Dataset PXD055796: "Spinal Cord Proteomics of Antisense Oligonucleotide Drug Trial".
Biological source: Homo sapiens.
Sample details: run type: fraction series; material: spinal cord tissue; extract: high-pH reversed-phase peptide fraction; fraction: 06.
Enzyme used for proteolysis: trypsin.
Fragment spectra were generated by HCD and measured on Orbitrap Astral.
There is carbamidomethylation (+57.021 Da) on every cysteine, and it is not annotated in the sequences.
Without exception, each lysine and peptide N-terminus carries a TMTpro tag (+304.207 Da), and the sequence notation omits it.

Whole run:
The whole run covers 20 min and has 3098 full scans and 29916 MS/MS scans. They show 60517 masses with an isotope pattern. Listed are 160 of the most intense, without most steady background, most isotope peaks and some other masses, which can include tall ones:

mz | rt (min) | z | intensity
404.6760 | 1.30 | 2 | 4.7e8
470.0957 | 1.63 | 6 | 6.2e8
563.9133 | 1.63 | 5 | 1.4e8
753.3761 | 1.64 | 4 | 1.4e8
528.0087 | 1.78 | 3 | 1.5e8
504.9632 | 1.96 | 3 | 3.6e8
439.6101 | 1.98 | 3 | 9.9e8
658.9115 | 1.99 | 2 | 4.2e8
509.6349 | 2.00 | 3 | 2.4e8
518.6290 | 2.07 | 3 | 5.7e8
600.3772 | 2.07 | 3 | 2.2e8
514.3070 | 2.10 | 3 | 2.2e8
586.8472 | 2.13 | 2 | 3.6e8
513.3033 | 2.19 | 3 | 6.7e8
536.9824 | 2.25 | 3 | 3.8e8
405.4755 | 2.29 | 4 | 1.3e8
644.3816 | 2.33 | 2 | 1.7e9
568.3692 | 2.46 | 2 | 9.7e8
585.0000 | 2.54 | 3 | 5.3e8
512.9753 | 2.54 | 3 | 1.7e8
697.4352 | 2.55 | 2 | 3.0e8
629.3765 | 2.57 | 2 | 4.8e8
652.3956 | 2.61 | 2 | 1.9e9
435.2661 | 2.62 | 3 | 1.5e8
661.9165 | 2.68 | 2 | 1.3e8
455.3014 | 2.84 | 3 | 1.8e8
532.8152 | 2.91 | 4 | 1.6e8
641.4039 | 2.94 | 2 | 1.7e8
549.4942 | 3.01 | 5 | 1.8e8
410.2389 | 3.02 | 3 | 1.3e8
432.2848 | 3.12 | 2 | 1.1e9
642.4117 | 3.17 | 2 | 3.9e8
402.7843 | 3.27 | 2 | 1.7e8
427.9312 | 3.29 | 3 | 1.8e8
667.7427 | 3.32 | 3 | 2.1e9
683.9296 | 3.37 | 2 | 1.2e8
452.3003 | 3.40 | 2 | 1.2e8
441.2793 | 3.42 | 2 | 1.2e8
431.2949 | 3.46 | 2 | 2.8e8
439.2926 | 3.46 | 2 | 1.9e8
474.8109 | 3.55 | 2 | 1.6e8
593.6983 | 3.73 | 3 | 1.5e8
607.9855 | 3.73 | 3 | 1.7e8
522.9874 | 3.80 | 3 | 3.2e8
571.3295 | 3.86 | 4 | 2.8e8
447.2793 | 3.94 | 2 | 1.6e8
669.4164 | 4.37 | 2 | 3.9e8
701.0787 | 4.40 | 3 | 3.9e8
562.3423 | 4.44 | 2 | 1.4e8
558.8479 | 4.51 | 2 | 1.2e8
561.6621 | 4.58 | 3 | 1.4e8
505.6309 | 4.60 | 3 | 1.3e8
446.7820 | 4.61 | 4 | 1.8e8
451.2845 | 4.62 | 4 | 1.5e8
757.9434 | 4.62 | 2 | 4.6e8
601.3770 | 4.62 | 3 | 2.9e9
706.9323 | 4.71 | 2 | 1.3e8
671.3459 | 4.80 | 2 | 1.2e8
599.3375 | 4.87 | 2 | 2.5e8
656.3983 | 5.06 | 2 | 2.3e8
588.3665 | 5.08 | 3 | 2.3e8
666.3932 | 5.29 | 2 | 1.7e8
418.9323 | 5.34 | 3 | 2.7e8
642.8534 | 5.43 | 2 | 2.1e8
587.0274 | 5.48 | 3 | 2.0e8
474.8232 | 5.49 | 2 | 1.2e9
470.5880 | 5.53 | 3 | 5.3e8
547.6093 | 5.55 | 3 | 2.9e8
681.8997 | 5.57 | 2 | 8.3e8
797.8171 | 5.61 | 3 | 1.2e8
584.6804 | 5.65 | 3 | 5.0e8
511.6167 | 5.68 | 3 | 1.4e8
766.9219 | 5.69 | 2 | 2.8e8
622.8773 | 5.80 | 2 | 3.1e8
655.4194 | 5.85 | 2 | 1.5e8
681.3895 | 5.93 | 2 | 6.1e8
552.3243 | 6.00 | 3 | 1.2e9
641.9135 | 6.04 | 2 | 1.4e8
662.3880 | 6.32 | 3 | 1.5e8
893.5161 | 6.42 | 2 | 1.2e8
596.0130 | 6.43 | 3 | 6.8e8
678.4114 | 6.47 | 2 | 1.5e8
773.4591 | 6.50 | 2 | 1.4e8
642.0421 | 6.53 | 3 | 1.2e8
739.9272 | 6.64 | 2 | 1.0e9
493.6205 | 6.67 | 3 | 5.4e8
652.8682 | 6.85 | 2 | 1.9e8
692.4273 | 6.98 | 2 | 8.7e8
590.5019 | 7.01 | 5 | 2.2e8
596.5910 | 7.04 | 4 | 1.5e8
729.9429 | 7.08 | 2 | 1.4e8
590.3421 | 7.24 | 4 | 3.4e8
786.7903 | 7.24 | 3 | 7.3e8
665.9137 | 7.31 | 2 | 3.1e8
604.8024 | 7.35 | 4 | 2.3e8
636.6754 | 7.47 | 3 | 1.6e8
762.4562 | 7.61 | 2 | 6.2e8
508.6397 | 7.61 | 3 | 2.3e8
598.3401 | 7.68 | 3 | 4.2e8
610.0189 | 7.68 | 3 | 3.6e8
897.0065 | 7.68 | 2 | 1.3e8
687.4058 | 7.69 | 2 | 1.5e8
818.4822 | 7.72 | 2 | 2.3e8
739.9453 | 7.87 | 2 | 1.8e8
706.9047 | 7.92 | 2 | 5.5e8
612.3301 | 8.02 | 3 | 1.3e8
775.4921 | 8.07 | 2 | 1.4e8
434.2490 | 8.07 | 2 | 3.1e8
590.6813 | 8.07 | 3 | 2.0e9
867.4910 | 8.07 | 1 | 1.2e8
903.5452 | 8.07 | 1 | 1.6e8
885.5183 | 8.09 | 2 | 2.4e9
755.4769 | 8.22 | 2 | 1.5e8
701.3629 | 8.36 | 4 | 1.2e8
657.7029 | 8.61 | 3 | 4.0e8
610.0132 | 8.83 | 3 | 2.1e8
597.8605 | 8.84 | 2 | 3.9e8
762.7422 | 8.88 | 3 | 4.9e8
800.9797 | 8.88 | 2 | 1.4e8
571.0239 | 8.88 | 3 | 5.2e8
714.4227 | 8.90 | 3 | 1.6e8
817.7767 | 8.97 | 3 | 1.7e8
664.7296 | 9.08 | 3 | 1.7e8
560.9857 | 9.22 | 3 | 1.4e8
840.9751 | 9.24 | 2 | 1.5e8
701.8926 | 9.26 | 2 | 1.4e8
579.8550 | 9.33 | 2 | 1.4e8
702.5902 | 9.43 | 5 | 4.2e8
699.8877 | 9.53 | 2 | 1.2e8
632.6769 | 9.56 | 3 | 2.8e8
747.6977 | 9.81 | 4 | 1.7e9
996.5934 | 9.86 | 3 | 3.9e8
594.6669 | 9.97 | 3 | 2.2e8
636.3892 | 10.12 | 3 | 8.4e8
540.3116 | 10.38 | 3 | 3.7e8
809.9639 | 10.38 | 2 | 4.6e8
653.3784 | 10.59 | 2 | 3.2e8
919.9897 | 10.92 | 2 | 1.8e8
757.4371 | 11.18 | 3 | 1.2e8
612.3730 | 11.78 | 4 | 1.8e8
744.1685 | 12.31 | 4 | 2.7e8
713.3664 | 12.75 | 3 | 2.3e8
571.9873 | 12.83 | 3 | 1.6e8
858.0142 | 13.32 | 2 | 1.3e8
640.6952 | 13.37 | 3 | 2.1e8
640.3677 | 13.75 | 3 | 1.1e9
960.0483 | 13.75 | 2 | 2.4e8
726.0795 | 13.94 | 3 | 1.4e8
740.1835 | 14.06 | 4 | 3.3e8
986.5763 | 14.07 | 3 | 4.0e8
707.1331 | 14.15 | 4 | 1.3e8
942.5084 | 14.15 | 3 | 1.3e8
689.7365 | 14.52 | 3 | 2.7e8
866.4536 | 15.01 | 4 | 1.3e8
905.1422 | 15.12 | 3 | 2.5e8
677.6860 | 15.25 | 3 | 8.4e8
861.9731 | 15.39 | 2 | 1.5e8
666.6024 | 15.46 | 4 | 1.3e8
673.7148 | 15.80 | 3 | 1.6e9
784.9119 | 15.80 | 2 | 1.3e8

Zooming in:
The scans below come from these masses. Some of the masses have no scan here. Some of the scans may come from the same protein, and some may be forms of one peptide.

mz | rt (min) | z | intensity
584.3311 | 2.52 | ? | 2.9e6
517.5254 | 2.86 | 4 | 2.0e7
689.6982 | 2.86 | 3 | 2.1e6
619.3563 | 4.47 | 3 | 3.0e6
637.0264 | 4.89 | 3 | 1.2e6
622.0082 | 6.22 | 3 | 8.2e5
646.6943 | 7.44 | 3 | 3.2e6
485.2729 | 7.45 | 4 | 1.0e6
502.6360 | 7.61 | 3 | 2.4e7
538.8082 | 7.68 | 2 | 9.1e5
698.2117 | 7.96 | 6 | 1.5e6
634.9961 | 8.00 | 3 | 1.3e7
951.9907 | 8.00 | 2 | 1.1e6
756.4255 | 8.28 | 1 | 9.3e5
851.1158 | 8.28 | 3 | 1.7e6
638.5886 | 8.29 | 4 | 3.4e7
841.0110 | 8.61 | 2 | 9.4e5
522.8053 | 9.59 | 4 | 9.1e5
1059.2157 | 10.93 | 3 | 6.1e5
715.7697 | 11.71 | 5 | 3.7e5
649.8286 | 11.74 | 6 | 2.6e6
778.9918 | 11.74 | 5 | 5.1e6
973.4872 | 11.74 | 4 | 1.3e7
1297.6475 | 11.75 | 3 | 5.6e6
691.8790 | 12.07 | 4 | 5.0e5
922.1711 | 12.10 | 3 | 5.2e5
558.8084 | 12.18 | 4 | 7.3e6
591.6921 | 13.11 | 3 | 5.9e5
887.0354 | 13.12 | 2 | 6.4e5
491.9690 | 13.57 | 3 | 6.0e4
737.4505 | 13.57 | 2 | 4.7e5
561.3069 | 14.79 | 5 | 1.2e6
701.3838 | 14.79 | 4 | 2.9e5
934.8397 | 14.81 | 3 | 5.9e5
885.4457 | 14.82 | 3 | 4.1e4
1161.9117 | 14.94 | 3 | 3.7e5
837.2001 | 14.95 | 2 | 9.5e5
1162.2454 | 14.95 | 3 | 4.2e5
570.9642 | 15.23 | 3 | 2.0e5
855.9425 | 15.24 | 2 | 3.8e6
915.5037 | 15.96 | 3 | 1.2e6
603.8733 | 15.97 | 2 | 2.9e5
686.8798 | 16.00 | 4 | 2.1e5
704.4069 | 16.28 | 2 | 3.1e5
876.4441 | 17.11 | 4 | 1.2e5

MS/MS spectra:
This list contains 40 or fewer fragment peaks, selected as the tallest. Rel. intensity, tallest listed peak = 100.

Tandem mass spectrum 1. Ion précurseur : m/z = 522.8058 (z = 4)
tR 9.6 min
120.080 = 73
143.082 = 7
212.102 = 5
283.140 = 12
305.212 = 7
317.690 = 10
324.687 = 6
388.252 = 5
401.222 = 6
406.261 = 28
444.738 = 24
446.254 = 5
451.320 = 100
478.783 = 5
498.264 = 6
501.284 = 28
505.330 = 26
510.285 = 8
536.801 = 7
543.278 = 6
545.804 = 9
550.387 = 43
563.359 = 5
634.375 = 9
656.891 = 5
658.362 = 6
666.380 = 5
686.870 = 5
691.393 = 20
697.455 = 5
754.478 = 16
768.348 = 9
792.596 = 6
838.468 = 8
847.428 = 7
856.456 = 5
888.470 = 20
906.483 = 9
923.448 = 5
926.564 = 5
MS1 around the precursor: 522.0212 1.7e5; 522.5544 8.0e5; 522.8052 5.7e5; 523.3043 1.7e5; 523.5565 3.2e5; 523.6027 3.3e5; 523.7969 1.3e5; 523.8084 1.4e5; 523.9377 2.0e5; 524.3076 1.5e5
What each peak is: 120.08 imm F, 143.08 internal-AA, 305.21 intact tag, 406.26 b1, 451.32 y1, 505.33 b2, 550.39 y2, 634.38 b3, 691.39 b4, 697.46 y3, 754.48 y4, 888.47 b7-H2O, 906.48 b7, 926.56 y6
Rank 1: TVEGAGSIAAATGFVK at M+1, 0.99
Source protein: Alpha-synuclein (SNCA, P37840)

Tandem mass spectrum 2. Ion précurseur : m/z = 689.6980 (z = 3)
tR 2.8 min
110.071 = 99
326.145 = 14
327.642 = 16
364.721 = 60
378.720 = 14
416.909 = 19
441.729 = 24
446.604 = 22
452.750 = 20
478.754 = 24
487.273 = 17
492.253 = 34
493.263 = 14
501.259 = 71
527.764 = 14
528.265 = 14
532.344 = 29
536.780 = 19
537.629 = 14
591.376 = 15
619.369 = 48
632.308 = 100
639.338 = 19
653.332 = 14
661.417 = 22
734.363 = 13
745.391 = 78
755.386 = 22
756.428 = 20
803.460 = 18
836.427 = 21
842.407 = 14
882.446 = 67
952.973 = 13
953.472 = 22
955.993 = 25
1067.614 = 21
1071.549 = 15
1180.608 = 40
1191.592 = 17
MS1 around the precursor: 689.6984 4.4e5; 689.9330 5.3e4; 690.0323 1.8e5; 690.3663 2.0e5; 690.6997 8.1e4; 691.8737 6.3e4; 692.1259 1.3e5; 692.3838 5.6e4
What each peak is: 110.07 imm H, 378.72 b4^2+, 441.73 y8^2+, 492.25 b6-H2O^2+, 501.26 b6^2+, 527.76 b7-H2O^2+, 528.27 b7-NH3^2+, 532.34 b2, 536.78 b7^2+, 591.38 a3, 619.37 b3, 632.31 y6, 653.33 b9-NH3^2+, 745.39 y7, 756.43 b4, 882.45 y8, 1180.61 y11
Rank 1: LNSHMNALHLGSQANR, 0.99
Source protein: Glucose-6-phosphate 1-dehydrogenase (G6PD, P11413)

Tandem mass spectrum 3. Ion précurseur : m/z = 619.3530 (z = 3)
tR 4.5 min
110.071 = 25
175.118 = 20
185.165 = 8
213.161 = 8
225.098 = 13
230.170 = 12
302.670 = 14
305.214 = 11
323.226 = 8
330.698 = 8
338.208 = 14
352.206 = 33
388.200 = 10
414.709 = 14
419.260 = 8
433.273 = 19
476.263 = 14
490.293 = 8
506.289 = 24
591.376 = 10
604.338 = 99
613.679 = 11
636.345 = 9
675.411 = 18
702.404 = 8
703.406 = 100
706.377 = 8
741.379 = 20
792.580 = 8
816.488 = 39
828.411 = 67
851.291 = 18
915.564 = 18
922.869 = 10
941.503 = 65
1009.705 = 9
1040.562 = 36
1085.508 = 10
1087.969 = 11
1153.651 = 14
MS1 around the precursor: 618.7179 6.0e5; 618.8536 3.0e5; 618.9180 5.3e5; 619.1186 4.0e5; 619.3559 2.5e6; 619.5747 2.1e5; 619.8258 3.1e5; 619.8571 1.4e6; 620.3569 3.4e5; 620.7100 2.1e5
What each peak is: 110.07 imm H, 175.12 y1, 185.17 internal-VL-CO, 213.16 internal-VL, 225.10 internal-SH, 302.67 y5^2+, 305.21 intact tag, 388.20 y3-NH3, 414.71 y7^2+, 433.27 b1, 476.26 y4, 490.29 b2, 604.34 b3, 613.68 p-NH3^3+, 675.41 a4, 703.41 b4, 741.38 y6, 816.49 b5, 828.41 y7, 915.56 b6, 941.50 y8, 1040.56 y9, 1153.65 y10
Rank 1: QGNVLVISHQAVMR, 0.99
Source protein: 6-phosphofructo-2-kinase/fructose-2,6-bisphosphatase 2 (PFKFB2, O60825)

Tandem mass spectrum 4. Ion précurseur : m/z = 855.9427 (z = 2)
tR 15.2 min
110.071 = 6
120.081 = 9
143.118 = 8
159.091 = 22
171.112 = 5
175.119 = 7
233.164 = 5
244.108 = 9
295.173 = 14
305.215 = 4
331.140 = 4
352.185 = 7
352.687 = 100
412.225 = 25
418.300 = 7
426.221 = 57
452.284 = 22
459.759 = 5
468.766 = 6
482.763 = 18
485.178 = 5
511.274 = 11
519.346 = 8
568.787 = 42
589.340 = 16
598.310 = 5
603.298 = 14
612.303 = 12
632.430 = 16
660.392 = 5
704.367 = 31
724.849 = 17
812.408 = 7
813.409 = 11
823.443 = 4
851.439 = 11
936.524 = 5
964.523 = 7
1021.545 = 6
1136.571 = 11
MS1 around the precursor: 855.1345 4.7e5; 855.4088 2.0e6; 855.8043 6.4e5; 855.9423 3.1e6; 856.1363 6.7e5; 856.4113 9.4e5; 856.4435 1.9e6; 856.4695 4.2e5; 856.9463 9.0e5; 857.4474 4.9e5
What each peak is: 110.07 imm H, 120.08 imm F, 143.12 internal-LG-CO, 159.09 imm W, 171.11 internal-LG, 244.11 internal-WG, 305.22 intact tag, 331.14 internal-SWG, 452.28 b1, 511.27 b6^2+, 568.79 b7^2+, 589.34 b2, 603.30 b8-H2O^2+, 612.30 b8^2+, 704.37 b3, 724.85 b10-H2O^2+, 823.44 a4, 851.44 b4, 936.52 a5, 964.52 b5, 1021.55 b6, 1136.57 b7
Rank 1: FHDFLGDSWGIL, 0.99
Source protein: Peroxiredoxin-6 (PRDX6, P30041)

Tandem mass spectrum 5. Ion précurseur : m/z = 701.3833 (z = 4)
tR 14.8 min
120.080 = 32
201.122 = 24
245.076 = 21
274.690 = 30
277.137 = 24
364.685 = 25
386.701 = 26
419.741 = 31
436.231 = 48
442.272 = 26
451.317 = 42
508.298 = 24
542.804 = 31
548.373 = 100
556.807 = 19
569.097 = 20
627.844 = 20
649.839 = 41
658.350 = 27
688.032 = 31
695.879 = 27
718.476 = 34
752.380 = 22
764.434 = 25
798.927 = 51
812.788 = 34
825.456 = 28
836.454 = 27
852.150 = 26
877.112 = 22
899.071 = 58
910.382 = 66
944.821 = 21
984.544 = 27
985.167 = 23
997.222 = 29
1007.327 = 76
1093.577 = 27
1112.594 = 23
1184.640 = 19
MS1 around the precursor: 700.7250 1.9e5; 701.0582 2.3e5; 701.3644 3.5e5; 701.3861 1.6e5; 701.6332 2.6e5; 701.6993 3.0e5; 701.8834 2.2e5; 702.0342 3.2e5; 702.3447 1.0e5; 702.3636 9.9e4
What each peak is: 274.69 y2^2+, 386.70 b4^2+, 436.23 b5^2+, 442.27 b1, 451.32 y1, 548.37 y2, 556.81 b7^2+, 649.84 b8^2+, 658.35 b3, 718.48 y4, 798.93 b11^2+, 984.54 b6, 1112.59 b7
Rank 1: HTDNVIQWLNAMDEIGLPK, 0.99
Source protein: Ras GTPase-activating-like protein IQGAP1 (IQGAP1, P46940)

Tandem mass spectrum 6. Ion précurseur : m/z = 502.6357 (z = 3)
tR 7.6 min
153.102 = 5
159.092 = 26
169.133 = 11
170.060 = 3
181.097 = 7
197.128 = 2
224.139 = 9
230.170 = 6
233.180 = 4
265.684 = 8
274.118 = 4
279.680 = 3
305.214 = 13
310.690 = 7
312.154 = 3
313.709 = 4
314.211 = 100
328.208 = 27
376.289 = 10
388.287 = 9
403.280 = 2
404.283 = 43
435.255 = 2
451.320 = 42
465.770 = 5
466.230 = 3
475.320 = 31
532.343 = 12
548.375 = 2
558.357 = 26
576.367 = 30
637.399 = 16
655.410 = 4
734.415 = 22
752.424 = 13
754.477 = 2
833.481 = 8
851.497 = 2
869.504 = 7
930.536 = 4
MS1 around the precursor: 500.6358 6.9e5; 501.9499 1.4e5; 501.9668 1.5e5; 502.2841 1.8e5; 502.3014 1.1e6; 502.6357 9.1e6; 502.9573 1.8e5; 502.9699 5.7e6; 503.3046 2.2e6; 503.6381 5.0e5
What each peak is: 159.09 imm W, 169.13 internal-PV-CO, 197.13 internal-PV, 305.21 intact tag, 310.69 y2-NH3^2+, 376.29 a1, 404.28 b1, 451.32 y1, 465.77 y5^2+, 475.32 b2, 548.38 a3, 558.36 b3-H2O, 576.37 b3, 637.40 y2, 655.41 b4-H2O, 734.42 y3, 754.48 b5-H2O, 833.48 y4, 851.50 b6-H2O, 869.50 b6, 930.54 y5
Rank 1: VATPVD[-18.0106]WK, 0.30 or VAT[-18.0106]PVDWK, 0.15
The site of the modification is ambiguous.
Source protein: Peroxiredoxin-6 (PRDX6, P30041), if the peptide is right

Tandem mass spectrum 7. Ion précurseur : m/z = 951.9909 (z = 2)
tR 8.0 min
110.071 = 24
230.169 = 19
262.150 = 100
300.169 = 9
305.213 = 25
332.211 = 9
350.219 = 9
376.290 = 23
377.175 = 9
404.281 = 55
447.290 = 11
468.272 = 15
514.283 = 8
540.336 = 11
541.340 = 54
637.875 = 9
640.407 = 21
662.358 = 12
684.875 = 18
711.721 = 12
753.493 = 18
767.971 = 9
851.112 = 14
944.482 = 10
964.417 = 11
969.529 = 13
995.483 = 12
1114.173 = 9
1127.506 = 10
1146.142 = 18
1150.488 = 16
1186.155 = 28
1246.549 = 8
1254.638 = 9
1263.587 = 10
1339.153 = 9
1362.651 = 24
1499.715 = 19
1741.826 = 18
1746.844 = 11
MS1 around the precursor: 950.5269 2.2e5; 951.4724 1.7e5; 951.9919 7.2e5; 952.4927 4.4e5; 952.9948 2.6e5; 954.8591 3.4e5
What each peak is: 110.07 imm H, 262.15 y2, 300.17 internal-LW, 305.21 intact tag, 350.22 internal-HVL, 376.29 a1, 377.18 y3, 404.28 b1, 541.34 b2, 640.41 b3, 684.88 b8^2+, 753.49 b4, 964.42 y8, 1150.49 y9, 1246.55 y10-NH3, 1263.59 y10, 1362.65 y11, 1499.72 y12
Rank 1: VHVLWWNESADSR, 0.99
Source protein: Protein NipSnap homolog 3A (NIPSNAP3A, Q9UFN0) (or a close relative)

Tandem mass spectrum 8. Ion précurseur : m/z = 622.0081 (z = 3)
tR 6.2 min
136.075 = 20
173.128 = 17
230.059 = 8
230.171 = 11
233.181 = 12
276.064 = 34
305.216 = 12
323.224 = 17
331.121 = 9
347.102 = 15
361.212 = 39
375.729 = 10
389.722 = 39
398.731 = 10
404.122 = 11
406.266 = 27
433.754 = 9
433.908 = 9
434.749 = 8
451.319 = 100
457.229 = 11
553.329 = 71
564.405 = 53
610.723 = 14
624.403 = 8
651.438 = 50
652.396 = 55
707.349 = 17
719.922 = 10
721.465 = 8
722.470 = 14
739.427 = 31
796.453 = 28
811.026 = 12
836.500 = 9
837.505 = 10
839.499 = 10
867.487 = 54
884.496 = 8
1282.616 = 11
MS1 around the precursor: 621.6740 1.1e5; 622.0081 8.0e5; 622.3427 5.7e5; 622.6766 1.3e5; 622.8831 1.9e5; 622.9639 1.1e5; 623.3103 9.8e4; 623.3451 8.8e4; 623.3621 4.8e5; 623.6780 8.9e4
What each peak is: 276.06 internal-CD, 305.22 intact tag, 347.10 internal-ACD, 404.12 internal-GACD, 406.27 b1, 451.32 y1, 553.33 b2, 564.41 y2, 624.40 a3, 651.44 y3, 652.40 b3, 722.47 y4, 739.43 b4, 796.45 b5, 837.51 y5, 839.50 a6, 867.49 b6, 1282.62 b10-H2O
Rank 1: TFVSGACDASIK, 0.99
Source protein: Guanine nucleotide-binding protein G(I)/G(S)/G(T) subunit beta-2 (GNB2, P62879)

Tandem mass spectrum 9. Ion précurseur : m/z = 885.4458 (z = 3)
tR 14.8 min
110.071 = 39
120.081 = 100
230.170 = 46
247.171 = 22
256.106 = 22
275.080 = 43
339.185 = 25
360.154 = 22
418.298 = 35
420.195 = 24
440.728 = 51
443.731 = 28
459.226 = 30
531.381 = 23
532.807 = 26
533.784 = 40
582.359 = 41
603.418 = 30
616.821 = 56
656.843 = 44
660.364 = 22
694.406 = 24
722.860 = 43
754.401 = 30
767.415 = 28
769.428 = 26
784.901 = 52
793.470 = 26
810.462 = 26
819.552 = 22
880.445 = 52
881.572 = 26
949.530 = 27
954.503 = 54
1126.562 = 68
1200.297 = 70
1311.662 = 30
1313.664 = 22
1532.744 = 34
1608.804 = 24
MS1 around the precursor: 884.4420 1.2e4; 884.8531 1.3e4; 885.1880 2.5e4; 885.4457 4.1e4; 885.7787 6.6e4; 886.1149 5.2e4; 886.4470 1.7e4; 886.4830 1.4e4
What each peak is: 120.08 imm F, 418.30 b1, 531.38 b2, 582.36 y2, 954.50 y5, 1313.66 b9
Rank 1: LLAGYDDFNCNIWDAMK, 0.55
Source protein: Guanine nucleotide-binding protein G(I)/G(S)/G(T) subunit beta-2 (GNB2, P62879), if the peptide is right

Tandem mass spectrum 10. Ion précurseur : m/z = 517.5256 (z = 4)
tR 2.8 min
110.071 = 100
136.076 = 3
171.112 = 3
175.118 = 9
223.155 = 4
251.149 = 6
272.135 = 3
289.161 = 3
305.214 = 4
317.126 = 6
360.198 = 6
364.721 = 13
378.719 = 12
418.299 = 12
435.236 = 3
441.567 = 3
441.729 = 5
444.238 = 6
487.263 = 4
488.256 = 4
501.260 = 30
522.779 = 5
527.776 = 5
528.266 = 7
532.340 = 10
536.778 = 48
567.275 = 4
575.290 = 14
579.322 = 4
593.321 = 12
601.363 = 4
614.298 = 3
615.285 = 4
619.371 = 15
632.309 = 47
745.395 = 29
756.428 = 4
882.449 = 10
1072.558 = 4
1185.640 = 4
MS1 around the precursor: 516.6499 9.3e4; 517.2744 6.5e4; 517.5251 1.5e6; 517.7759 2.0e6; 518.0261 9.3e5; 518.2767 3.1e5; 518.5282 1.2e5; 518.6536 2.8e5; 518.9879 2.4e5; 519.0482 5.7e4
Same neutral mass as scan 2, in a different charge state and at about the same time. Recurring here: that scan's b4, b4^2+, b6^2+, b7^2+, y6, y7, y8 and y8^2+.
What each peak is: 110.07 imm H, 171.11 internal-LG, 175.12 y1, 223.16 internal-LH-CO, 251.15 internal-LH, 272.14 y2-NH3, 289.16 y2, 305.21 intact tag, 317.13 internal-MNA, 360.20 y3, 378.72 b4^2+, 418.30 b1, 435.24 b5-H2O^2+, 441.57 b9^3+, 441.73 y8^2+, 444.24 b5^2+, 488.26 y4, 501.26 b6^2+, 527.78 b7-H2O^2+, 528.27 b7-NH3^2+, 532.34 b2, 536.78 b7^2+, 575.29 y5, 593.32 b8^2+, 601.36 b3-H2O, 614.30 y6-H2O, 615.29 y6-NH3, 619.37 b3, 632.31 y6, 745.40 y7, 756.43 b4, 882.45 y8, 1072.56 b7, 1185.64 b8
Rank 1: LNSHMNALHLGSQANR, 0.99
Source protein: Glucose-6-phosphate 1-dehydrogenase (G6PD, P11413)

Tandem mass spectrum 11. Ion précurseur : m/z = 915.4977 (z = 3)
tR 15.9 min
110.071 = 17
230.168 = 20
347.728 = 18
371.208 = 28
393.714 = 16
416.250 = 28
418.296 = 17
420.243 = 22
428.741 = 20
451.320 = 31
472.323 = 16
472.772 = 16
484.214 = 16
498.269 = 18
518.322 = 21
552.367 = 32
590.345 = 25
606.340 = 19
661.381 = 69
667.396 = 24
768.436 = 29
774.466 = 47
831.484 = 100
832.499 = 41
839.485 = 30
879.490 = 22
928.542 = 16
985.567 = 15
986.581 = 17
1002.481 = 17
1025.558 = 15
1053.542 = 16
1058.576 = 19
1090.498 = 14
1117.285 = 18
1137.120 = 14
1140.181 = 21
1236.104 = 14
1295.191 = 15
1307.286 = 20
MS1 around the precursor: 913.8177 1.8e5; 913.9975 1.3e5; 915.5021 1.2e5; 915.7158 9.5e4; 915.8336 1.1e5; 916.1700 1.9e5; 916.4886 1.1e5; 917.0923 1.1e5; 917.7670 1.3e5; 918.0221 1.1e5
What each peak is: 420.24 b1, 451.32 y1, 498.27 internal-PGPFV, 552.37 y2, 590.35 b3, 661.38 b4, 667.40 y3, 768.44 y4, 774.47 b5, 831.48 b6, 839.49 y5, 928.54 b7, 985.57 b8
Rank 1: DGLALGPGPFVTALEYATDTK, 0.90
Source protein: Haloacid dehalogenase-like hydrolase domain-containing protein 2 (HDHD2, Q9H0R4)

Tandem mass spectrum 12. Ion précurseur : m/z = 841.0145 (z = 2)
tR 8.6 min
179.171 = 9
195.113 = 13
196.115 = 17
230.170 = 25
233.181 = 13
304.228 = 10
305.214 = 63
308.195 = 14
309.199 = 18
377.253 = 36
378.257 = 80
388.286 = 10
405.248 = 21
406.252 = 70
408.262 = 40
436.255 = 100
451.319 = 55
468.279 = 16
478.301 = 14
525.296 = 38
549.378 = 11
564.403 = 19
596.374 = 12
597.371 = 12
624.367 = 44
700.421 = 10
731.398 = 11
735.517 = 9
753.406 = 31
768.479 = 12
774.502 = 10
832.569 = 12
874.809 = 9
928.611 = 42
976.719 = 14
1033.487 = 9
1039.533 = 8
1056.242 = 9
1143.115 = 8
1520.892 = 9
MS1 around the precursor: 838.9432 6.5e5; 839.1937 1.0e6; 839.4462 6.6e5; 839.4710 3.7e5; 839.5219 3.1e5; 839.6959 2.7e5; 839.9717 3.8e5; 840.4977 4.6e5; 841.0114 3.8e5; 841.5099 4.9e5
What each peak is: 305.21 intact tag, 451.32 y1, 468.28 b1, 478.30 internal-PPGLI, 525.30 b2, 564.40 y2, 596.37 a3, 624.37 b3, 753.41 b4, 928.61 y6
Rank 1: YGVEPPGLIK, 0.98
Source protein: Growth arrest-specific protein 2 (GAS2, O43903)

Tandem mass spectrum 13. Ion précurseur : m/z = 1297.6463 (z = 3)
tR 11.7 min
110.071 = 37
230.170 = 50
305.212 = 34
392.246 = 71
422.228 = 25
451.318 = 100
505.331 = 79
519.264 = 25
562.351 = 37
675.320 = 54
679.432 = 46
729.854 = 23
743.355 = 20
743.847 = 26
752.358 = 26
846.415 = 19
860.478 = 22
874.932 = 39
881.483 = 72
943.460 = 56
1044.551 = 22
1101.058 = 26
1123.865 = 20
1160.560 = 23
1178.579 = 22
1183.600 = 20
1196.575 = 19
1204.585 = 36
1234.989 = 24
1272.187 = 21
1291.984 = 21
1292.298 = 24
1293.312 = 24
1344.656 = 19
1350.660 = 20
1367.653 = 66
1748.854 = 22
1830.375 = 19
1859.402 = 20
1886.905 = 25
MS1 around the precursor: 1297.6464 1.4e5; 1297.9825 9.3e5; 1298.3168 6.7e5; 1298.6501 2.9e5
What each peak is: 110.07 imm H, 305.21 intact tag, 392.25 b1, 451.32 y1, 505.33 b2, 562.35 b3, 675.32 y8-H2O^2+, 679.43 y3, 846.42 y11^2+, 860.48 b6, 874.93 y12^2+, 881.48 y5, 943.46 y13^2+, 1044.55 y6, 1160.56 b9-H2O, 1178.58 b9, 1204.59 y7, 1291.98 p-NH3^3+, 1367.65 y8, 1748.85 y12
Rank 1: SLGPNSCSANGPGLYLIHGPNLYCYSDVEK, 0.90
Source protein: Hemopexin (HPX, P02790)

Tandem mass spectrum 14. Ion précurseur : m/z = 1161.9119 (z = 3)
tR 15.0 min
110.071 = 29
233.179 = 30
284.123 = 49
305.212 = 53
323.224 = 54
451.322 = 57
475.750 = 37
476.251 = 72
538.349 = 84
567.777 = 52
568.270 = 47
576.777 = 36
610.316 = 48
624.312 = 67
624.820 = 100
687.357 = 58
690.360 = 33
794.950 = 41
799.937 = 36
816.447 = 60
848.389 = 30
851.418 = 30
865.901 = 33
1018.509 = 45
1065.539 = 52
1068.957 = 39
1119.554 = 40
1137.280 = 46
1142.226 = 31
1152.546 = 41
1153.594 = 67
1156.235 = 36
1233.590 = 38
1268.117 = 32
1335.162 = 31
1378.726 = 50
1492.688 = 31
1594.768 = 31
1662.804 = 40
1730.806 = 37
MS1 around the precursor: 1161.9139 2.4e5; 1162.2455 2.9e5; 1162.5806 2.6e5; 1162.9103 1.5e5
What each peak is: 110.07 imm H, 451.32 y1, 538.35 y2, 816.45 y4, 851.42 b5, 865.90 y12^2+, 1018.51 y6, 1065.54 b7, 1119.55 y7, 1152.55 b8, 1156.24 p-NH3^3+, 1233.59 y8, 1268.12 b20-H2O^2+, 1378.73 b10, 1492.69 y10, 1730.81 y12
Rank 1: SCEGLVDSLLYVIHTCVNTSDYDSK, 0.99
Source protein: Plakophilin-4 (PKP4, Q99569)

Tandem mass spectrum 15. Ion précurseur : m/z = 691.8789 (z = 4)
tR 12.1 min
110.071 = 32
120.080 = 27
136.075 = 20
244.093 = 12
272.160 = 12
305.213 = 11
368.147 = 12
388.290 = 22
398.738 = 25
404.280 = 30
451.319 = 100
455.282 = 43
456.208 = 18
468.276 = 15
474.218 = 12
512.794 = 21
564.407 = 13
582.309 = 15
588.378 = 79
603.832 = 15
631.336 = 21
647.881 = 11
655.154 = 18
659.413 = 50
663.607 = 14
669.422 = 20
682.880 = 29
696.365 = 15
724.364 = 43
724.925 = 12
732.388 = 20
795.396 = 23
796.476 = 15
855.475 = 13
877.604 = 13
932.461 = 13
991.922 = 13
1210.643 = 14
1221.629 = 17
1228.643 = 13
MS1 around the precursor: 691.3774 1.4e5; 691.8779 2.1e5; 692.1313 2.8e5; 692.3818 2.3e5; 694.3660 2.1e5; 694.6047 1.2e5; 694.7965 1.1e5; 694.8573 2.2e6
What each peak is: 110.07 imm H, 136.08 imm Y, 305.21 intact tag, 451.32 y1, 468.28 b1, 564.41 y2, 631.34 b2, 724.93 y10^2+, 732.39 b3, 877.60 y5
Rank 1: YYTIENLDPSSHYVITLK, 0.90
Source protein: Neogenin (NEO1, Q92859)

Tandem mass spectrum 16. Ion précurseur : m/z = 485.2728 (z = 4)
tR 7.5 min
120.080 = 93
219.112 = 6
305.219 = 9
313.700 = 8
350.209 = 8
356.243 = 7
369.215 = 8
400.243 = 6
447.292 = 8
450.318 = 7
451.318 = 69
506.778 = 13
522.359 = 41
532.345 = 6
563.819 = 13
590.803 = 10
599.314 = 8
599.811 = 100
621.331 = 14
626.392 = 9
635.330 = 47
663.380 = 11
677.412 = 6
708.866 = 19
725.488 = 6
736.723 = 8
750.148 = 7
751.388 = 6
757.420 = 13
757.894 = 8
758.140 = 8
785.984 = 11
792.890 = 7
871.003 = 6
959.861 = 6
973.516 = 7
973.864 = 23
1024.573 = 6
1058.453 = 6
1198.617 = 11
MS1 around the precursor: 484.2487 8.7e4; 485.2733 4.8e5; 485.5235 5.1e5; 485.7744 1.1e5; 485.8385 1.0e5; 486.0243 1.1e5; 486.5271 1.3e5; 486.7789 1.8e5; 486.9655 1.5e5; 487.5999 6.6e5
What each peak is: 120.08 imm F, 219.11 internal-AF, 369.22 b3^2+, 451.32 y1, 506.78 b5^2+, 522.36 y2, 590.80 b7-H2O^2+, 599.81 b7^2+, 635.33 b8^2+, 708.87 b9^2+, 1198.62 b7
Rank 1: RFEFQADAFAK, 0.99
Source protein: CAAX prenyl protease 1 homolog (ZMPSTE24, O75844)

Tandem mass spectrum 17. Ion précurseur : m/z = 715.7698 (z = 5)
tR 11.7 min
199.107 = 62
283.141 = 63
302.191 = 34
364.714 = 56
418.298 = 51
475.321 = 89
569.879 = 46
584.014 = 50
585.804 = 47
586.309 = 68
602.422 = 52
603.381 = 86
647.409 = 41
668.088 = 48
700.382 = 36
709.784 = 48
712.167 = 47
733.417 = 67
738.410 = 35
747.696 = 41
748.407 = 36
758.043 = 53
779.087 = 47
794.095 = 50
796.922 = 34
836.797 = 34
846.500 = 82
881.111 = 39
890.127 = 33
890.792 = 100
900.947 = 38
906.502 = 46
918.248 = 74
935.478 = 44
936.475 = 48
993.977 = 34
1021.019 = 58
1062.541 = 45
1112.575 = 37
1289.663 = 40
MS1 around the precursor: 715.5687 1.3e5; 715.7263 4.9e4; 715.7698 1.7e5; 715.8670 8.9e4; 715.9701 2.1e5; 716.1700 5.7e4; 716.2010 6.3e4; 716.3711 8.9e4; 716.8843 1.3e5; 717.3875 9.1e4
What each peak is: 283.14 internal-PNA, 475.32 b2, 603.38 b3, 712.17 p-NH3^5+, 748.41 y6, 890.13 y23^3+, 906.50 b6, 1021.02 y17^2+, 1289.66 y10
Rank 1: GIQTSDPNAVVM[+15.9949]GLAPEHFHYQILNQAFR at M+1, 0.40 or GIQTSDP[+15.9949]NAVVMGLAPEHFHYQILNQAFR at M+1, 0.05
The site of the modification is ambiguous.
Source protein: Haloacid dehalogenase-like hydrolase domain-containing protein 2 (HDHD2, Q9H0R4), if the peptide is right

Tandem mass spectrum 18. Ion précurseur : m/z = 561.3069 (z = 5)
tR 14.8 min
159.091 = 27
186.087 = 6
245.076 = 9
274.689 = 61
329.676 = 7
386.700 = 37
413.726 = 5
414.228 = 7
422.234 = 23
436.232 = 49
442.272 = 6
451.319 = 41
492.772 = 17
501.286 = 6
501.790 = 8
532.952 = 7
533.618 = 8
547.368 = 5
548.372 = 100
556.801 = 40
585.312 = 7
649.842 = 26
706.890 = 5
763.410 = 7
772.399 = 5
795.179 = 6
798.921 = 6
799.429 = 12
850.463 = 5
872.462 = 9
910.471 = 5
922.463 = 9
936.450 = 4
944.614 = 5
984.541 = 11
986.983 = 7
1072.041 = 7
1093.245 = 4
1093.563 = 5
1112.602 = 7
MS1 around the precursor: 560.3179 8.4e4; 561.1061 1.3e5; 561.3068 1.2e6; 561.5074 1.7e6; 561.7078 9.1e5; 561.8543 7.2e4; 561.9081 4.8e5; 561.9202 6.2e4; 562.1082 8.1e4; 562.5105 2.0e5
Same neutral mass as scan 5, in a different charge state and at about the same time. Recurring here: scan 5's b6, b7, b7^2+, b8^2+, b11^2+, y1, y2 and y2^2+.
What each peak is: 159.09 imm W, 186.09 internal-NA, 245.08 internal-DE, 274.69 y2^2+, 329.68 b3^2+, 386.70 b4^2+, 436.23 b5^2+, 442.27 b1, 451.32 y1, 492.77 b6^2+, 548.37 y2, 556.80 b7^2+, 649.84 b8^2+, 763.41 b10^2+, 772.40 b4, 798.92 b11^2+, 984.54 b6, 1112.60 b7
Rank 1: HTDNVIQWLNAMDEIGLPK, 0.99
Source protein: Ras GTPase-activating-like protein IQGAP1 (IQGAP1, P46940)

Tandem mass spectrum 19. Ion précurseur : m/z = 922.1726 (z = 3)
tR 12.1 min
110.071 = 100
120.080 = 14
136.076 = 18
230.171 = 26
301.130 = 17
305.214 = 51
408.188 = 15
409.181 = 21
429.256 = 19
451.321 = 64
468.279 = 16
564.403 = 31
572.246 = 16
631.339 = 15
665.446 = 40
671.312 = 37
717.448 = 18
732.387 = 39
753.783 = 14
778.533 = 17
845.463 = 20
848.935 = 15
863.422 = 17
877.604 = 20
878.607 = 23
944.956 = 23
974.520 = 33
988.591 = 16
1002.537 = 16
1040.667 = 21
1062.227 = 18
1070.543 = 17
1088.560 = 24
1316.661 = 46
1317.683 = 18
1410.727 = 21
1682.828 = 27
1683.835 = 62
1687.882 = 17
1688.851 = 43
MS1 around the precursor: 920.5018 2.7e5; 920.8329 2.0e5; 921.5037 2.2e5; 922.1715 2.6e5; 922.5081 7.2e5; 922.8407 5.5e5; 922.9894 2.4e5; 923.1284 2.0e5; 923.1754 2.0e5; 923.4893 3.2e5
The same neutral mass as scan 15, in a different charge state and at about the same time. The peaks in common include that scan's b1, b2, b3, y1, y2 and y5.
What each peak is: 110.07 imm H, 136.08 imm Y, 301.13 internal-HY, 305.21 intact tag, 409.18 internal-PSSH, 451.32 y1, 468.28 b1, 564.40 y2, 572.25 internal-PSSHY, 631.34 b2, 665.45 y3, 671.31 internal-PSSHYV, 732.39 b3, 778.53 y4, 845.46 b4, 877.60 y5, 974.52 b5, 1040.67 y6, 1070.54 b6-H2O, 1088.56 b6, 1316.66 b8
Rank 1: YYTIENLDPSSHYVITLK, 0.99
Source protein: Neogenin (NEO1, Q92859)

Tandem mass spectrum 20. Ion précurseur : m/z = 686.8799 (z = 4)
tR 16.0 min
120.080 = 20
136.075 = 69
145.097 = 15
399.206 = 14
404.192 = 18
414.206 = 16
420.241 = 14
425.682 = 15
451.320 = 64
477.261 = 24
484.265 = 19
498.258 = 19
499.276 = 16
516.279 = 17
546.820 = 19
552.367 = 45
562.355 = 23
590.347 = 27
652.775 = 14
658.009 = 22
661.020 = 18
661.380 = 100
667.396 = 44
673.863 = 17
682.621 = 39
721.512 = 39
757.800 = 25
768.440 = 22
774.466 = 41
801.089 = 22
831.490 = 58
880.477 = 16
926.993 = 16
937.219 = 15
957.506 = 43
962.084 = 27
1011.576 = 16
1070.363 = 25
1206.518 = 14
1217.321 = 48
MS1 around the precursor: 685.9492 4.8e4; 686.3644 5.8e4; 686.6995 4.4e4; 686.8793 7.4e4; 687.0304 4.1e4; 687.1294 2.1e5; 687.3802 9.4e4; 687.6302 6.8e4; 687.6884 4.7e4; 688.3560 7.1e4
Same neutral mass as scan 11, in a different charge state and at about the same time. Shared peaks include that scan's b3, b4, b5, b6, y1, y2, y3 and y4.
What each peak is: 120.08 imm F, 136.08 imm Y, 420.24 b1, 451.32 y1, 477.26 b2, 516.28 internal-PFVTA, 552.37 y2, 562.36 a3, 590.35 b3, 661.38 b4, 667.40 y3, 682.62 p-NH3^4+, 768.44 y4, 774.47 b5, 831.49 b6, 880.48 y13^2+, 957.51 y15^2+
Rank 1: DGLALGPGPFVTALEYATDTK, 0.99
Source protein: Haloacid dehalogenase-like hydrolase domain-containing protein 2 (HDHD2, Q9H0R4)

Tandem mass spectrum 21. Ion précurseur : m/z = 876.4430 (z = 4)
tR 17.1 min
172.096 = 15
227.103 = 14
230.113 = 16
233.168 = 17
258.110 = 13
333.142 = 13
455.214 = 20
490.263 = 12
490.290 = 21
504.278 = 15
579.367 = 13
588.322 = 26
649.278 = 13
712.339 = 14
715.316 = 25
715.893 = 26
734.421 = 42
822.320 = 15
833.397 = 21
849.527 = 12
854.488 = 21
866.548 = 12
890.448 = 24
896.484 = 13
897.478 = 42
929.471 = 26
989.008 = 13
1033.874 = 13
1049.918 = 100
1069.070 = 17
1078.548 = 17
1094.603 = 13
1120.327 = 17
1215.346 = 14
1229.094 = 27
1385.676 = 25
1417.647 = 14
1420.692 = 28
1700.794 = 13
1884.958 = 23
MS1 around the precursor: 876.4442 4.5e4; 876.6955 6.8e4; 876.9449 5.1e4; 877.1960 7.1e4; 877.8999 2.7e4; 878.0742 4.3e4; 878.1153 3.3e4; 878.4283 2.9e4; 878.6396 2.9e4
What each peak is: 490.29 b2, 504.28 y4, 734.42 b4, 897.48 b5, 989.01 y17-NH3^2+
Rank 1: GQMIYLPEADSILFLCSPSVMNLDDLTR, 0.60
Source protein: Guanylate cyclase soluble subunit beta-1 (GUCY1B1, Q02153), if the peptide is right

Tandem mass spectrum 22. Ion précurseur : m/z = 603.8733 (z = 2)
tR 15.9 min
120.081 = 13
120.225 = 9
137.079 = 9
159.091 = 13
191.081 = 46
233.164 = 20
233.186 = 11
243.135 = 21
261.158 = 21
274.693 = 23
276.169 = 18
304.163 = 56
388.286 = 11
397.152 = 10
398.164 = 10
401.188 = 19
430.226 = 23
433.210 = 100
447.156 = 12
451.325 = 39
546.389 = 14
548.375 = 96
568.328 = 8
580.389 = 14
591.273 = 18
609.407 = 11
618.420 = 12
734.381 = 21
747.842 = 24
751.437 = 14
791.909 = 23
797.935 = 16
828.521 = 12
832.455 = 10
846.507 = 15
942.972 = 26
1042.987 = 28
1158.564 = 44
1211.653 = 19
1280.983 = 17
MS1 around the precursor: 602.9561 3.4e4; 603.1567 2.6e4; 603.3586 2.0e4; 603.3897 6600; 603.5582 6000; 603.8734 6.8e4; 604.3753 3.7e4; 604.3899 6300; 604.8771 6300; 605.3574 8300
What each peak is: none made
Rank 1: none found

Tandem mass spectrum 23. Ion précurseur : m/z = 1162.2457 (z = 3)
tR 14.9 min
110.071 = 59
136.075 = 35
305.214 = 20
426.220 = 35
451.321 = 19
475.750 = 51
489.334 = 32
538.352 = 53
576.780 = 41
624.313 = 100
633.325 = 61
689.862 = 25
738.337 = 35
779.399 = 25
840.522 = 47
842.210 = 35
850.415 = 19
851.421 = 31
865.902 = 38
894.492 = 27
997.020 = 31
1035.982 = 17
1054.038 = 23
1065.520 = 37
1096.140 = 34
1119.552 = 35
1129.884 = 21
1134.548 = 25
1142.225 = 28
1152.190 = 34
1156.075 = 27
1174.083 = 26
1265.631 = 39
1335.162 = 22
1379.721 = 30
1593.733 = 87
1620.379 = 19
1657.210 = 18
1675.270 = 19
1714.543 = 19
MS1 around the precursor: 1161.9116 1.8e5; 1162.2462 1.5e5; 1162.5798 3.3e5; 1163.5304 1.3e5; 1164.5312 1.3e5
What each peak is: 110.07 imm H, 136.08 imm Y, 305.21 intact tag, 451.32 y1, 538.35 y2, 738.34 b4, 851.42 b5, 865.90 y12^2+, 1065.52 b7, 1119.55 y7, 1134.55 b8-H2O, 1174.08 b18-H2O^2+, 1265.63 b9, 1593.73 y11
Rank 1: SCEGLVDSLLYVIHTCVNTSDYDSK at M+1, 0.90
Source protein: Plakophilin-4 (PKP4, Q99569)

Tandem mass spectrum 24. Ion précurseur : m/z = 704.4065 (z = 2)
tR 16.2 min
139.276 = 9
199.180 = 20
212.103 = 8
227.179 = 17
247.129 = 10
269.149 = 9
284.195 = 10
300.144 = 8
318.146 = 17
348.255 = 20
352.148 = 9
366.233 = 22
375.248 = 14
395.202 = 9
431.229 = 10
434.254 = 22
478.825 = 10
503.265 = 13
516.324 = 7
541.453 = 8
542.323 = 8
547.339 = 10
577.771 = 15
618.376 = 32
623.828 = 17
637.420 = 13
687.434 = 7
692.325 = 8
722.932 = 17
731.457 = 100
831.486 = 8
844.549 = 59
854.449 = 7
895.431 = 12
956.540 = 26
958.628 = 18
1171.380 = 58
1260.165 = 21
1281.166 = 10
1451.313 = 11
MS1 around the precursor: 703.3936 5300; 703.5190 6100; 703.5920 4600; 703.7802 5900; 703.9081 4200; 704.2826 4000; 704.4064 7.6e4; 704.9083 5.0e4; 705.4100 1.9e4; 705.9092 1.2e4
What each peak is: 247.13 y2, 284.20 internal-LLG, 318.15 internal-LGM[+15.9949], 431.23 internal-LLGM[+15.9949], 434.25 b1, 547.34 b2, 618.38 b3, 731.46 b4, 844.55 b5, 956.54 y9-H2O
Rank 1: ELAILLGM[+15.9949]LD, 0.99
Source protein: Peroxiredoxin-6 (PRDX6, P30041)

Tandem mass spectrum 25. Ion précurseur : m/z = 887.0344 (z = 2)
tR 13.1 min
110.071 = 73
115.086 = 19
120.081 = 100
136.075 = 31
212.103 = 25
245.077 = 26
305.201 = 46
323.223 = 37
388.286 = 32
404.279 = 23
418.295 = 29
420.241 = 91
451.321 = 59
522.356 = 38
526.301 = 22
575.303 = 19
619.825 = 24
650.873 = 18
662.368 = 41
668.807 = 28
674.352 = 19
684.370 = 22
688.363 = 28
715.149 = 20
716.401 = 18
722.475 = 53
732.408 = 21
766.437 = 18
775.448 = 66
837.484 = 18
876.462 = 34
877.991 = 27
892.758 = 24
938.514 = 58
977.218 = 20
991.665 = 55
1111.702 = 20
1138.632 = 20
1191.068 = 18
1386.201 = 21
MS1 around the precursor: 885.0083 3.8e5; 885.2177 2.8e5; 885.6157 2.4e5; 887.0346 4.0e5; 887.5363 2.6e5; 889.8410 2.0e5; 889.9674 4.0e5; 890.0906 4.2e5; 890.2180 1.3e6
What each peak is: 136.08 imm Y, 420.24 b1, 451.32 y1, 522.36 y2, 662.37 b3, 722.48 y4, 775.45 b4, 938.51 b5, 1111.70 y7, 1138.63 b7
Rank 1: DLELYISIAK, 0.99
Source protein: Focadhesin (FOCAD, Q5VW36)

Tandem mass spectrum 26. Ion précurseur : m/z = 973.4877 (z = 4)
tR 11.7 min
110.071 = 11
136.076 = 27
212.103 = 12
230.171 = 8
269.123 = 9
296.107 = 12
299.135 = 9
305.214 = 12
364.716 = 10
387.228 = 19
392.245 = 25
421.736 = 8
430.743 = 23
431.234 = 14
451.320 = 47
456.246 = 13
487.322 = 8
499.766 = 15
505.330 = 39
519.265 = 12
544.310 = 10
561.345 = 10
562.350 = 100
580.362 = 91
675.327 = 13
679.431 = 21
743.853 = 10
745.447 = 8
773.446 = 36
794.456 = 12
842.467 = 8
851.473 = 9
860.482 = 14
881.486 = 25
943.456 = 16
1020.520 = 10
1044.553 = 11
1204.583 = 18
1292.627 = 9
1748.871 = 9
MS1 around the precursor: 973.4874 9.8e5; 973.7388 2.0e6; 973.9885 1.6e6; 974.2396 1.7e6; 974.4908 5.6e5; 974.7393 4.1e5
The same neutral mass as scan 13, in a different charge state and at about the same time. The peaks in common include that scan's b3, b6, y1, y3, y5, y6, y7 and y13^2+.
What each peak is: 110.07 imm H, 136.08 imm Y, 212.10 internal-PN, 269.12 internal-GPN, 299.14 internal-PNS, 305.21 intact tag, 392.25 b1, 451.32 y1, 487.32 b2-H2O, 505.33 b2, 544.31 internal-PGLYL, 562.35 b3, 580.36 y2, 675.33 y8-H2O^2+, 679.43 y3, 745.45 a5, 773.45 b5, 794.46 y4, 842.47 b6-H2O, 860.48 b6, 881.49 y5, 943.46 y13^2+, 1020.52 b7, 1044.55 y6, 1204.58 y7, 1292.63 b10
Rank 1: SLGPNSCSANGPGLYLIHGPNLYCYSDVEK, 0.99
Source protein: Hemopexin (HPX, P02790)

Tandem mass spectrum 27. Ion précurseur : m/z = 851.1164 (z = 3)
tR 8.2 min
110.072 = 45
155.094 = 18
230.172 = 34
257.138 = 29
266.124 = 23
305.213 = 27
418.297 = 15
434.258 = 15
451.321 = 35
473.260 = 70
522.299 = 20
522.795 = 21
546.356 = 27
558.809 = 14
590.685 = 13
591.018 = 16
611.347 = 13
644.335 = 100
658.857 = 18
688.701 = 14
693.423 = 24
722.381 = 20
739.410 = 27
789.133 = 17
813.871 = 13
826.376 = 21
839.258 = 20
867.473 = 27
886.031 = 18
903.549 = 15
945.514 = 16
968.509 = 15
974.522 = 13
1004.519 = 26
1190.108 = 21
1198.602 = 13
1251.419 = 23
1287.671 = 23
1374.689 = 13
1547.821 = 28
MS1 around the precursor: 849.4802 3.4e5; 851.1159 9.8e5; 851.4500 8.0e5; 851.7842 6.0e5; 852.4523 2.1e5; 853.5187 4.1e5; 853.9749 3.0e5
What each peak is: 110.07 imm H, 266.12 internal-HQ, 305.21 intact tag, 418.30 b1, 451.32 y1, 473.26 b5^2+, 522.80 b6^2+, 546.36 b2, 611.35 y2, 644.34 b9^2+, 693.42 b3, 722.38 y3-NH3, 739.41 y3, 867.47 y4, 945.51 b5, 1004.52 y5, 1287.67 b9, 1547.82 b11
Rank 1: LQFHDVAGDIFHQQCK, 0.99
Source protein: Glucose-6-phosphate 1-dehydrogenase (G6PD, P11413)

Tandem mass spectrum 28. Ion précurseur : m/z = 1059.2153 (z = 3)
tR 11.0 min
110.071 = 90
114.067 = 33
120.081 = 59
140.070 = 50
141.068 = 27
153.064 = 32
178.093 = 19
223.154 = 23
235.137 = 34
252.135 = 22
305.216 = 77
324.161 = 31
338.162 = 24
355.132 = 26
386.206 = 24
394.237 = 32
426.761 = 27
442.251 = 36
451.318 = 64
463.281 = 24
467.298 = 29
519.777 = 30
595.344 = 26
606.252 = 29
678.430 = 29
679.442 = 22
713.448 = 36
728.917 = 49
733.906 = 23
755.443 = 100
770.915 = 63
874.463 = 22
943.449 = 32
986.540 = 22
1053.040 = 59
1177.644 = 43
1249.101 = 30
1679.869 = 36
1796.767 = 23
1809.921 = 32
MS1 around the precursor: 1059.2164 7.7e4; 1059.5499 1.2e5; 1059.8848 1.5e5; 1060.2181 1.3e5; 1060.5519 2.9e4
Compared with scan 13, the neutral mass is about 715.29 Da lighter. Recurring here: that scan's y1 and y13^2+. Moved by the same mass: that scan's b9 to 463.28 (b2 here).
What each peak is: 110.07 imm H, 451.32 y1, 463.28 b2, 733.91 b12-H2O^2+, 943.45 y13^2+, 986.54 b16^2+, 1177.64 b9, 1249.10 b20^2+
Rank 1: SANGPGLYLIHGPNLYCYSDVEK, 0.55
Source protein: Hemopexin (HPX, P02790), if the peptide is right

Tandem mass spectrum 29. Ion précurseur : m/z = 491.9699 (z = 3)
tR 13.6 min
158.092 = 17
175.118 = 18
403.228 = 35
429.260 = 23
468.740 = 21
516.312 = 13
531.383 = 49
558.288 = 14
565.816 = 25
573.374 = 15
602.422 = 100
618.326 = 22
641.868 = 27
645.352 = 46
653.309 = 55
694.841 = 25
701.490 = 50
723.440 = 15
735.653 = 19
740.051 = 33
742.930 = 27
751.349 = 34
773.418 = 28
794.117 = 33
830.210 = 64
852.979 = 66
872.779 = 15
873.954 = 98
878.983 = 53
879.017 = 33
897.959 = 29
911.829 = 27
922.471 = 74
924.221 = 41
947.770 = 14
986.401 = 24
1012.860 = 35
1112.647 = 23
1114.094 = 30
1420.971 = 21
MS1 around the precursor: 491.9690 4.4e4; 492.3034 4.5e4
What each peak is: 158.09 y1-NH3, 175.12 y1, 403.23 y3, 516.31 y4, 531.38 b2, 602.42 b3, 645.35 y5, 701.49 b4, 773.42 y6
Rank 1: LLAVQELLDR, 0.99
Source protein: Endonuclease/exonuclease/phosphatase family domain-containing protein 1 (EEPD1, Q7L9B9)

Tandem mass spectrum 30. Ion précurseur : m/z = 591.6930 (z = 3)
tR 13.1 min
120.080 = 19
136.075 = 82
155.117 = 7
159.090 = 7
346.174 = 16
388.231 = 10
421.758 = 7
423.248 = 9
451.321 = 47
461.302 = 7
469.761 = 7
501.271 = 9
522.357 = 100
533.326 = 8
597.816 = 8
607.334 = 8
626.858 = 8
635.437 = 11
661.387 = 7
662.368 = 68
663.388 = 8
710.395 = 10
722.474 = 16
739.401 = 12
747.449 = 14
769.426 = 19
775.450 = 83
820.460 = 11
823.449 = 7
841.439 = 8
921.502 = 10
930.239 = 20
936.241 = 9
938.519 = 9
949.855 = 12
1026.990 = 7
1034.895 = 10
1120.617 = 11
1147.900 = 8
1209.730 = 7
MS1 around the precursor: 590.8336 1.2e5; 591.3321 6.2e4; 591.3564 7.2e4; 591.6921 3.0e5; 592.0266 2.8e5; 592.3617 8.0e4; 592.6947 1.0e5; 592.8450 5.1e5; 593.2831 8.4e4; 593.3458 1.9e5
The same neutral mass as scan 25, in a different charge state and at about the same time. Recurring here: that scan's b3, b4, b5, y1, y2 and y4.
What each peak is: 136.08 imm Y, 451.32 y1, 522.36 y2, 533.33 b2, 635.44 y3, 662.37 b3, 722.47 y4, 775.45 b4, 938.52 b5, 1120.62 b7-H2O
Rank 1: DLELYISIAK, 0.99
Source protein: Focadhesin (FOCAD, Q5VW36)

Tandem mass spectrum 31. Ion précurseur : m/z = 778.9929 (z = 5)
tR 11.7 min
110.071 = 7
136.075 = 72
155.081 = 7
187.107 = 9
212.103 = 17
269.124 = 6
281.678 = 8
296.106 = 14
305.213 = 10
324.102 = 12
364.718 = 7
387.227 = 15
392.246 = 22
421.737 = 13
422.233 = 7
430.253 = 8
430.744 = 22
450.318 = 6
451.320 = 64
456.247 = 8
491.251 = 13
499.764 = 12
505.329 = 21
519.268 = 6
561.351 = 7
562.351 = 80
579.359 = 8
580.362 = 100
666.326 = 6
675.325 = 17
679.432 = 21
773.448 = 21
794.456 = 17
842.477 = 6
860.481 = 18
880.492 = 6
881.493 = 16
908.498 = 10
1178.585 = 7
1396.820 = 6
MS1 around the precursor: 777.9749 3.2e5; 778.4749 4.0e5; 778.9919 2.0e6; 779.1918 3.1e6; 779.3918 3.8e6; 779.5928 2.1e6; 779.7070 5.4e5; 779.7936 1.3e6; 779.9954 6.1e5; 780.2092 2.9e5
The same neutral mass as scan 26, at another charge and at about the same time. The peaks in common include that scan's b3, b5, b6, y1, y2, y3, y4 and y5.
What each peak is: 110.07 imm H, 136.08 imm Y, 155.08 internal-GP, 212.10 internal-PN, 269.12 internal-GPN, 281.68 y2-H2O^2+, 296.11 internal-YC-CO, 305.21 intact tag, 324.10 internal-YC, 392.25 b1, 451.32 y1, 505.33 b2, 562.35 b3, 580.36 y2, 675.33 y8-H2O^2+, 679.43 y3, 773.45 b5, 794.46 y4, 860.48 b6, 881.49 y5, 1178.59 b9
Rank 1: SLGPNSCSANGPGLYLIHGPNLYCYSDVEK, 0.90
Source protein: Hemopexin (HPX, P02790)

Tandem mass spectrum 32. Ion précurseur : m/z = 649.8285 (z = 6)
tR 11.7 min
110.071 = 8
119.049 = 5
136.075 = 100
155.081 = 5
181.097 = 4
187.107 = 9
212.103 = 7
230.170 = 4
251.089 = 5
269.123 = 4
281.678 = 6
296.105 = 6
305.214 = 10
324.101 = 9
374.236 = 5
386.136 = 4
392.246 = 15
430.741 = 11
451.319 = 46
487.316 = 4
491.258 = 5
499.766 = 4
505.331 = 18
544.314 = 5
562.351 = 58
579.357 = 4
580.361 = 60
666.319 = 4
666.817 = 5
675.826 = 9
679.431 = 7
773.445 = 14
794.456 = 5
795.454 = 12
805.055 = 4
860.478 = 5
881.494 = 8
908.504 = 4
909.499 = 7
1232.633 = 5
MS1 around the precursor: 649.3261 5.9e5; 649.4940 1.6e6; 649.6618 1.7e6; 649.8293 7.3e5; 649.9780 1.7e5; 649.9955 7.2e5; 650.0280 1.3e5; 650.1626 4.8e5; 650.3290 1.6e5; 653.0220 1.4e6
What each peak is: 110.07 imm H, 136.08 imm Y, 155.08 internal-GP, 212.10 internal-PN, 269.12 internal-GPN, 281.68 y2-H2O^2+, 296.11 internal-YC-CO, 305.21 intact tag, 324.10 internal-YC, 392.25 b1, 451.32 y1, 487.32 b2-H2O, 505.33 b2, 544.31 internal-PGLYL, 562.35 b3, 580.36 y2, 679.43 y3, 773.45 b5, 794.46 y4, 795.45 y4 13C, 860.48 b6, 881.49 y5
Rank 1: SLGPNSCSANGPGLYLIHGPNLYCYSDVEK at M+3, 0.80 or SLGPNSCSAN[+0.9840]GPGLYLIHGPNLYCYSDVEK at M+2, 0.05
Deamidation and a 13C precursor both add about 1 Da.
Source protein: Hemopexin (HPX, P02790)

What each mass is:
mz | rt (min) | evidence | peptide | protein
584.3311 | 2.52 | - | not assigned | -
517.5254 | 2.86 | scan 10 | LNSHMNALHLGSQANR | G6PD
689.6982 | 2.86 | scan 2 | LNSHMNALHLGSQANR | G6PD
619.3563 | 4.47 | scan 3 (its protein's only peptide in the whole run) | QGNVLVISHQAVMR | PFKFB2 (rests on one peptide)
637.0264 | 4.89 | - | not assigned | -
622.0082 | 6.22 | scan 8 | TFVSGACDASIK | GNB2
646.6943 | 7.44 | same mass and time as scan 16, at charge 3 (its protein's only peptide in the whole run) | RFEFQADAFAK | ZMPSTE24 (rests on one peptide)
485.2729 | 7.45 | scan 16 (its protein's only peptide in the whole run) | RFEFQADAFAK | ZMPSTE24 (rests on one peptide)
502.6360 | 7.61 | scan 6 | VATPVD[-18.0106]WK (only a guess) | PRDX6, if the peptide is right
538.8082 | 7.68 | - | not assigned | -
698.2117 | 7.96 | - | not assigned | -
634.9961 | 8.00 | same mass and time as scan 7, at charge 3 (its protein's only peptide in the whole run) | VHVLWWNESADSR | NIPSNAP3A (or a close relative) (rests on one peptide)
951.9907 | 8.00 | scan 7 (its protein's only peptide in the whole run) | VHVLWWNESADSR | NIPSNAP3A (or a close relative) (rests on one peptide)
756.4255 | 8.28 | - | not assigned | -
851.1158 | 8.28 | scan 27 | LQFHDVAGDIFHQQCK | G6PD
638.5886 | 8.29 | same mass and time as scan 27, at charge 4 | LQFHDVAGDIFHQQCK | G6PD
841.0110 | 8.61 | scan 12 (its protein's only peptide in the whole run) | YGVEPPGLIK | GAS2 (rests on one peptide)
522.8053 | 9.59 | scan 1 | TVEGAGSIAAATGFVK at M+1 | SNCA
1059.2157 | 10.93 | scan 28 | SANGPGLYLIHGPNLYCYSDVEK (uncertain) | HPX, if the peptide is right
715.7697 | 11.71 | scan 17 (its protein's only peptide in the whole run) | GIQTSDPNAVVM[+15.9949]GLAPEHFHYQILNQAFR at M+1 (only a guess) | HDHD2, if the peptide is right (rests on one peptide)
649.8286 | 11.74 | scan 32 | SLGPNSCSANGPGLYLIHGPNLYCYSDVEK at M+3 (uncertain) | HPX
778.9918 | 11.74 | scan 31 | SLGPNSCSANGPGLYLIHGPNLYCYSDVEK | HPX
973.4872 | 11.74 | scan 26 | SLGPNSCSANGPGLYLIHGPNLYCYSDVEK | HPX
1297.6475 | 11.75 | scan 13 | SLGPNSCSANGPGLYLIHGPNLYCYSDVEK | HPX
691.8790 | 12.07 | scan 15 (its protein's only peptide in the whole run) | YYTIENLDPSSHYVITLK | NEO1 (rests on one peptide)
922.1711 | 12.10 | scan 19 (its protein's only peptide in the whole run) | YYTIENLDPSSHYVITLK | NEO1 (rests on one peptide)
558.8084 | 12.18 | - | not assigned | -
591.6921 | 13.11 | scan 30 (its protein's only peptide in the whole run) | DLELYISIAK | FOCAD (rests on one peptide)
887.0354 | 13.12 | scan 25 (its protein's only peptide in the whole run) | DLELYISIAK | FOCAD (rests on one peptide)
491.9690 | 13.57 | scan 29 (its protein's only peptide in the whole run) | LLAVQELLDR | EEPD1 (rests on one peptide)
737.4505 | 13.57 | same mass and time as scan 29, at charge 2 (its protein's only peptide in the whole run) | LLAVQELLDR | EEPD1 (rests on one peptide)
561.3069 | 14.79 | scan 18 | HTDNVIQWLNAMDEIGLPK | IQGAP1
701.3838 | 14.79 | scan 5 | HTDNVIQWLNAMDEIGLPK | IQGAP1
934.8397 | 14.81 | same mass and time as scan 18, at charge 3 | HTDNVIQWLNAMDEIGLPK | IQGAP1
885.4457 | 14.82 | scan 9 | LLAGYDDFNCNIWDAMK (uncertain) | GNB2, if the peptide is right
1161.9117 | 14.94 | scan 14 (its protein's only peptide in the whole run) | SCEGLVDSLLYVIHTCVNTSDYDSK | PKP4 (rests on one peptide)
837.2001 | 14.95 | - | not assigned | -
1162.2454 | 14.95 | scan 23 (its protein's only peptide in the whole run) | SCEGLVDSLLYVIHTCVNTSDYDSK at M+1 | PKP4 (rests on one peptide)
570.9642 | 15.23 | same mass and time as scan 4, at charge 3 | FHDFLGDSWGIL | PRDX6
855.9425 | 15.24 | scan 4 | FHDFLGDSWGIL | PRDX6
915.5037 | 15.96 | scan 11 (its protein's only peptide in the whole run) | DGLALGPGPFVTALEYATDTK | HDHD2 (rests on one peptide)
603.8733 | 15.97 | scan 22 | not assigned | -
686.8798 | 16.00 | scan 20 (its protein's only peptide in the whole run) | DGLALGPGPFVTALEYATDTK | HDHD2 (rests on one peptide)
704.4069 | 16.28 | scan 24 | ELAILLGM[+15.9949]LD | PRDX6
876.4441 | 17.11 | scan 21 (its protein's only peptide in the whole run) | GQMIYLPEADSILFLCSPSVMNLDDLTR (uncertain) | GUCY1B1, if the peptide is right (rests on one peptide)

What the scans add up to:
- Scans 2, 10 and 27: 2 peptides of Glucose-6-phosphate 1-dehydrogenase (G6PD, P11413). These scans cover residues 121-136 and 371-386 of its 515 residues.
- Scans 4 and 24: 2 peptides of Peroxiredoxin-6 (PRDX6, P30041). These scans cover residues 25-36 and 109-118 of its 224 residues. Scan 6 may belong here too.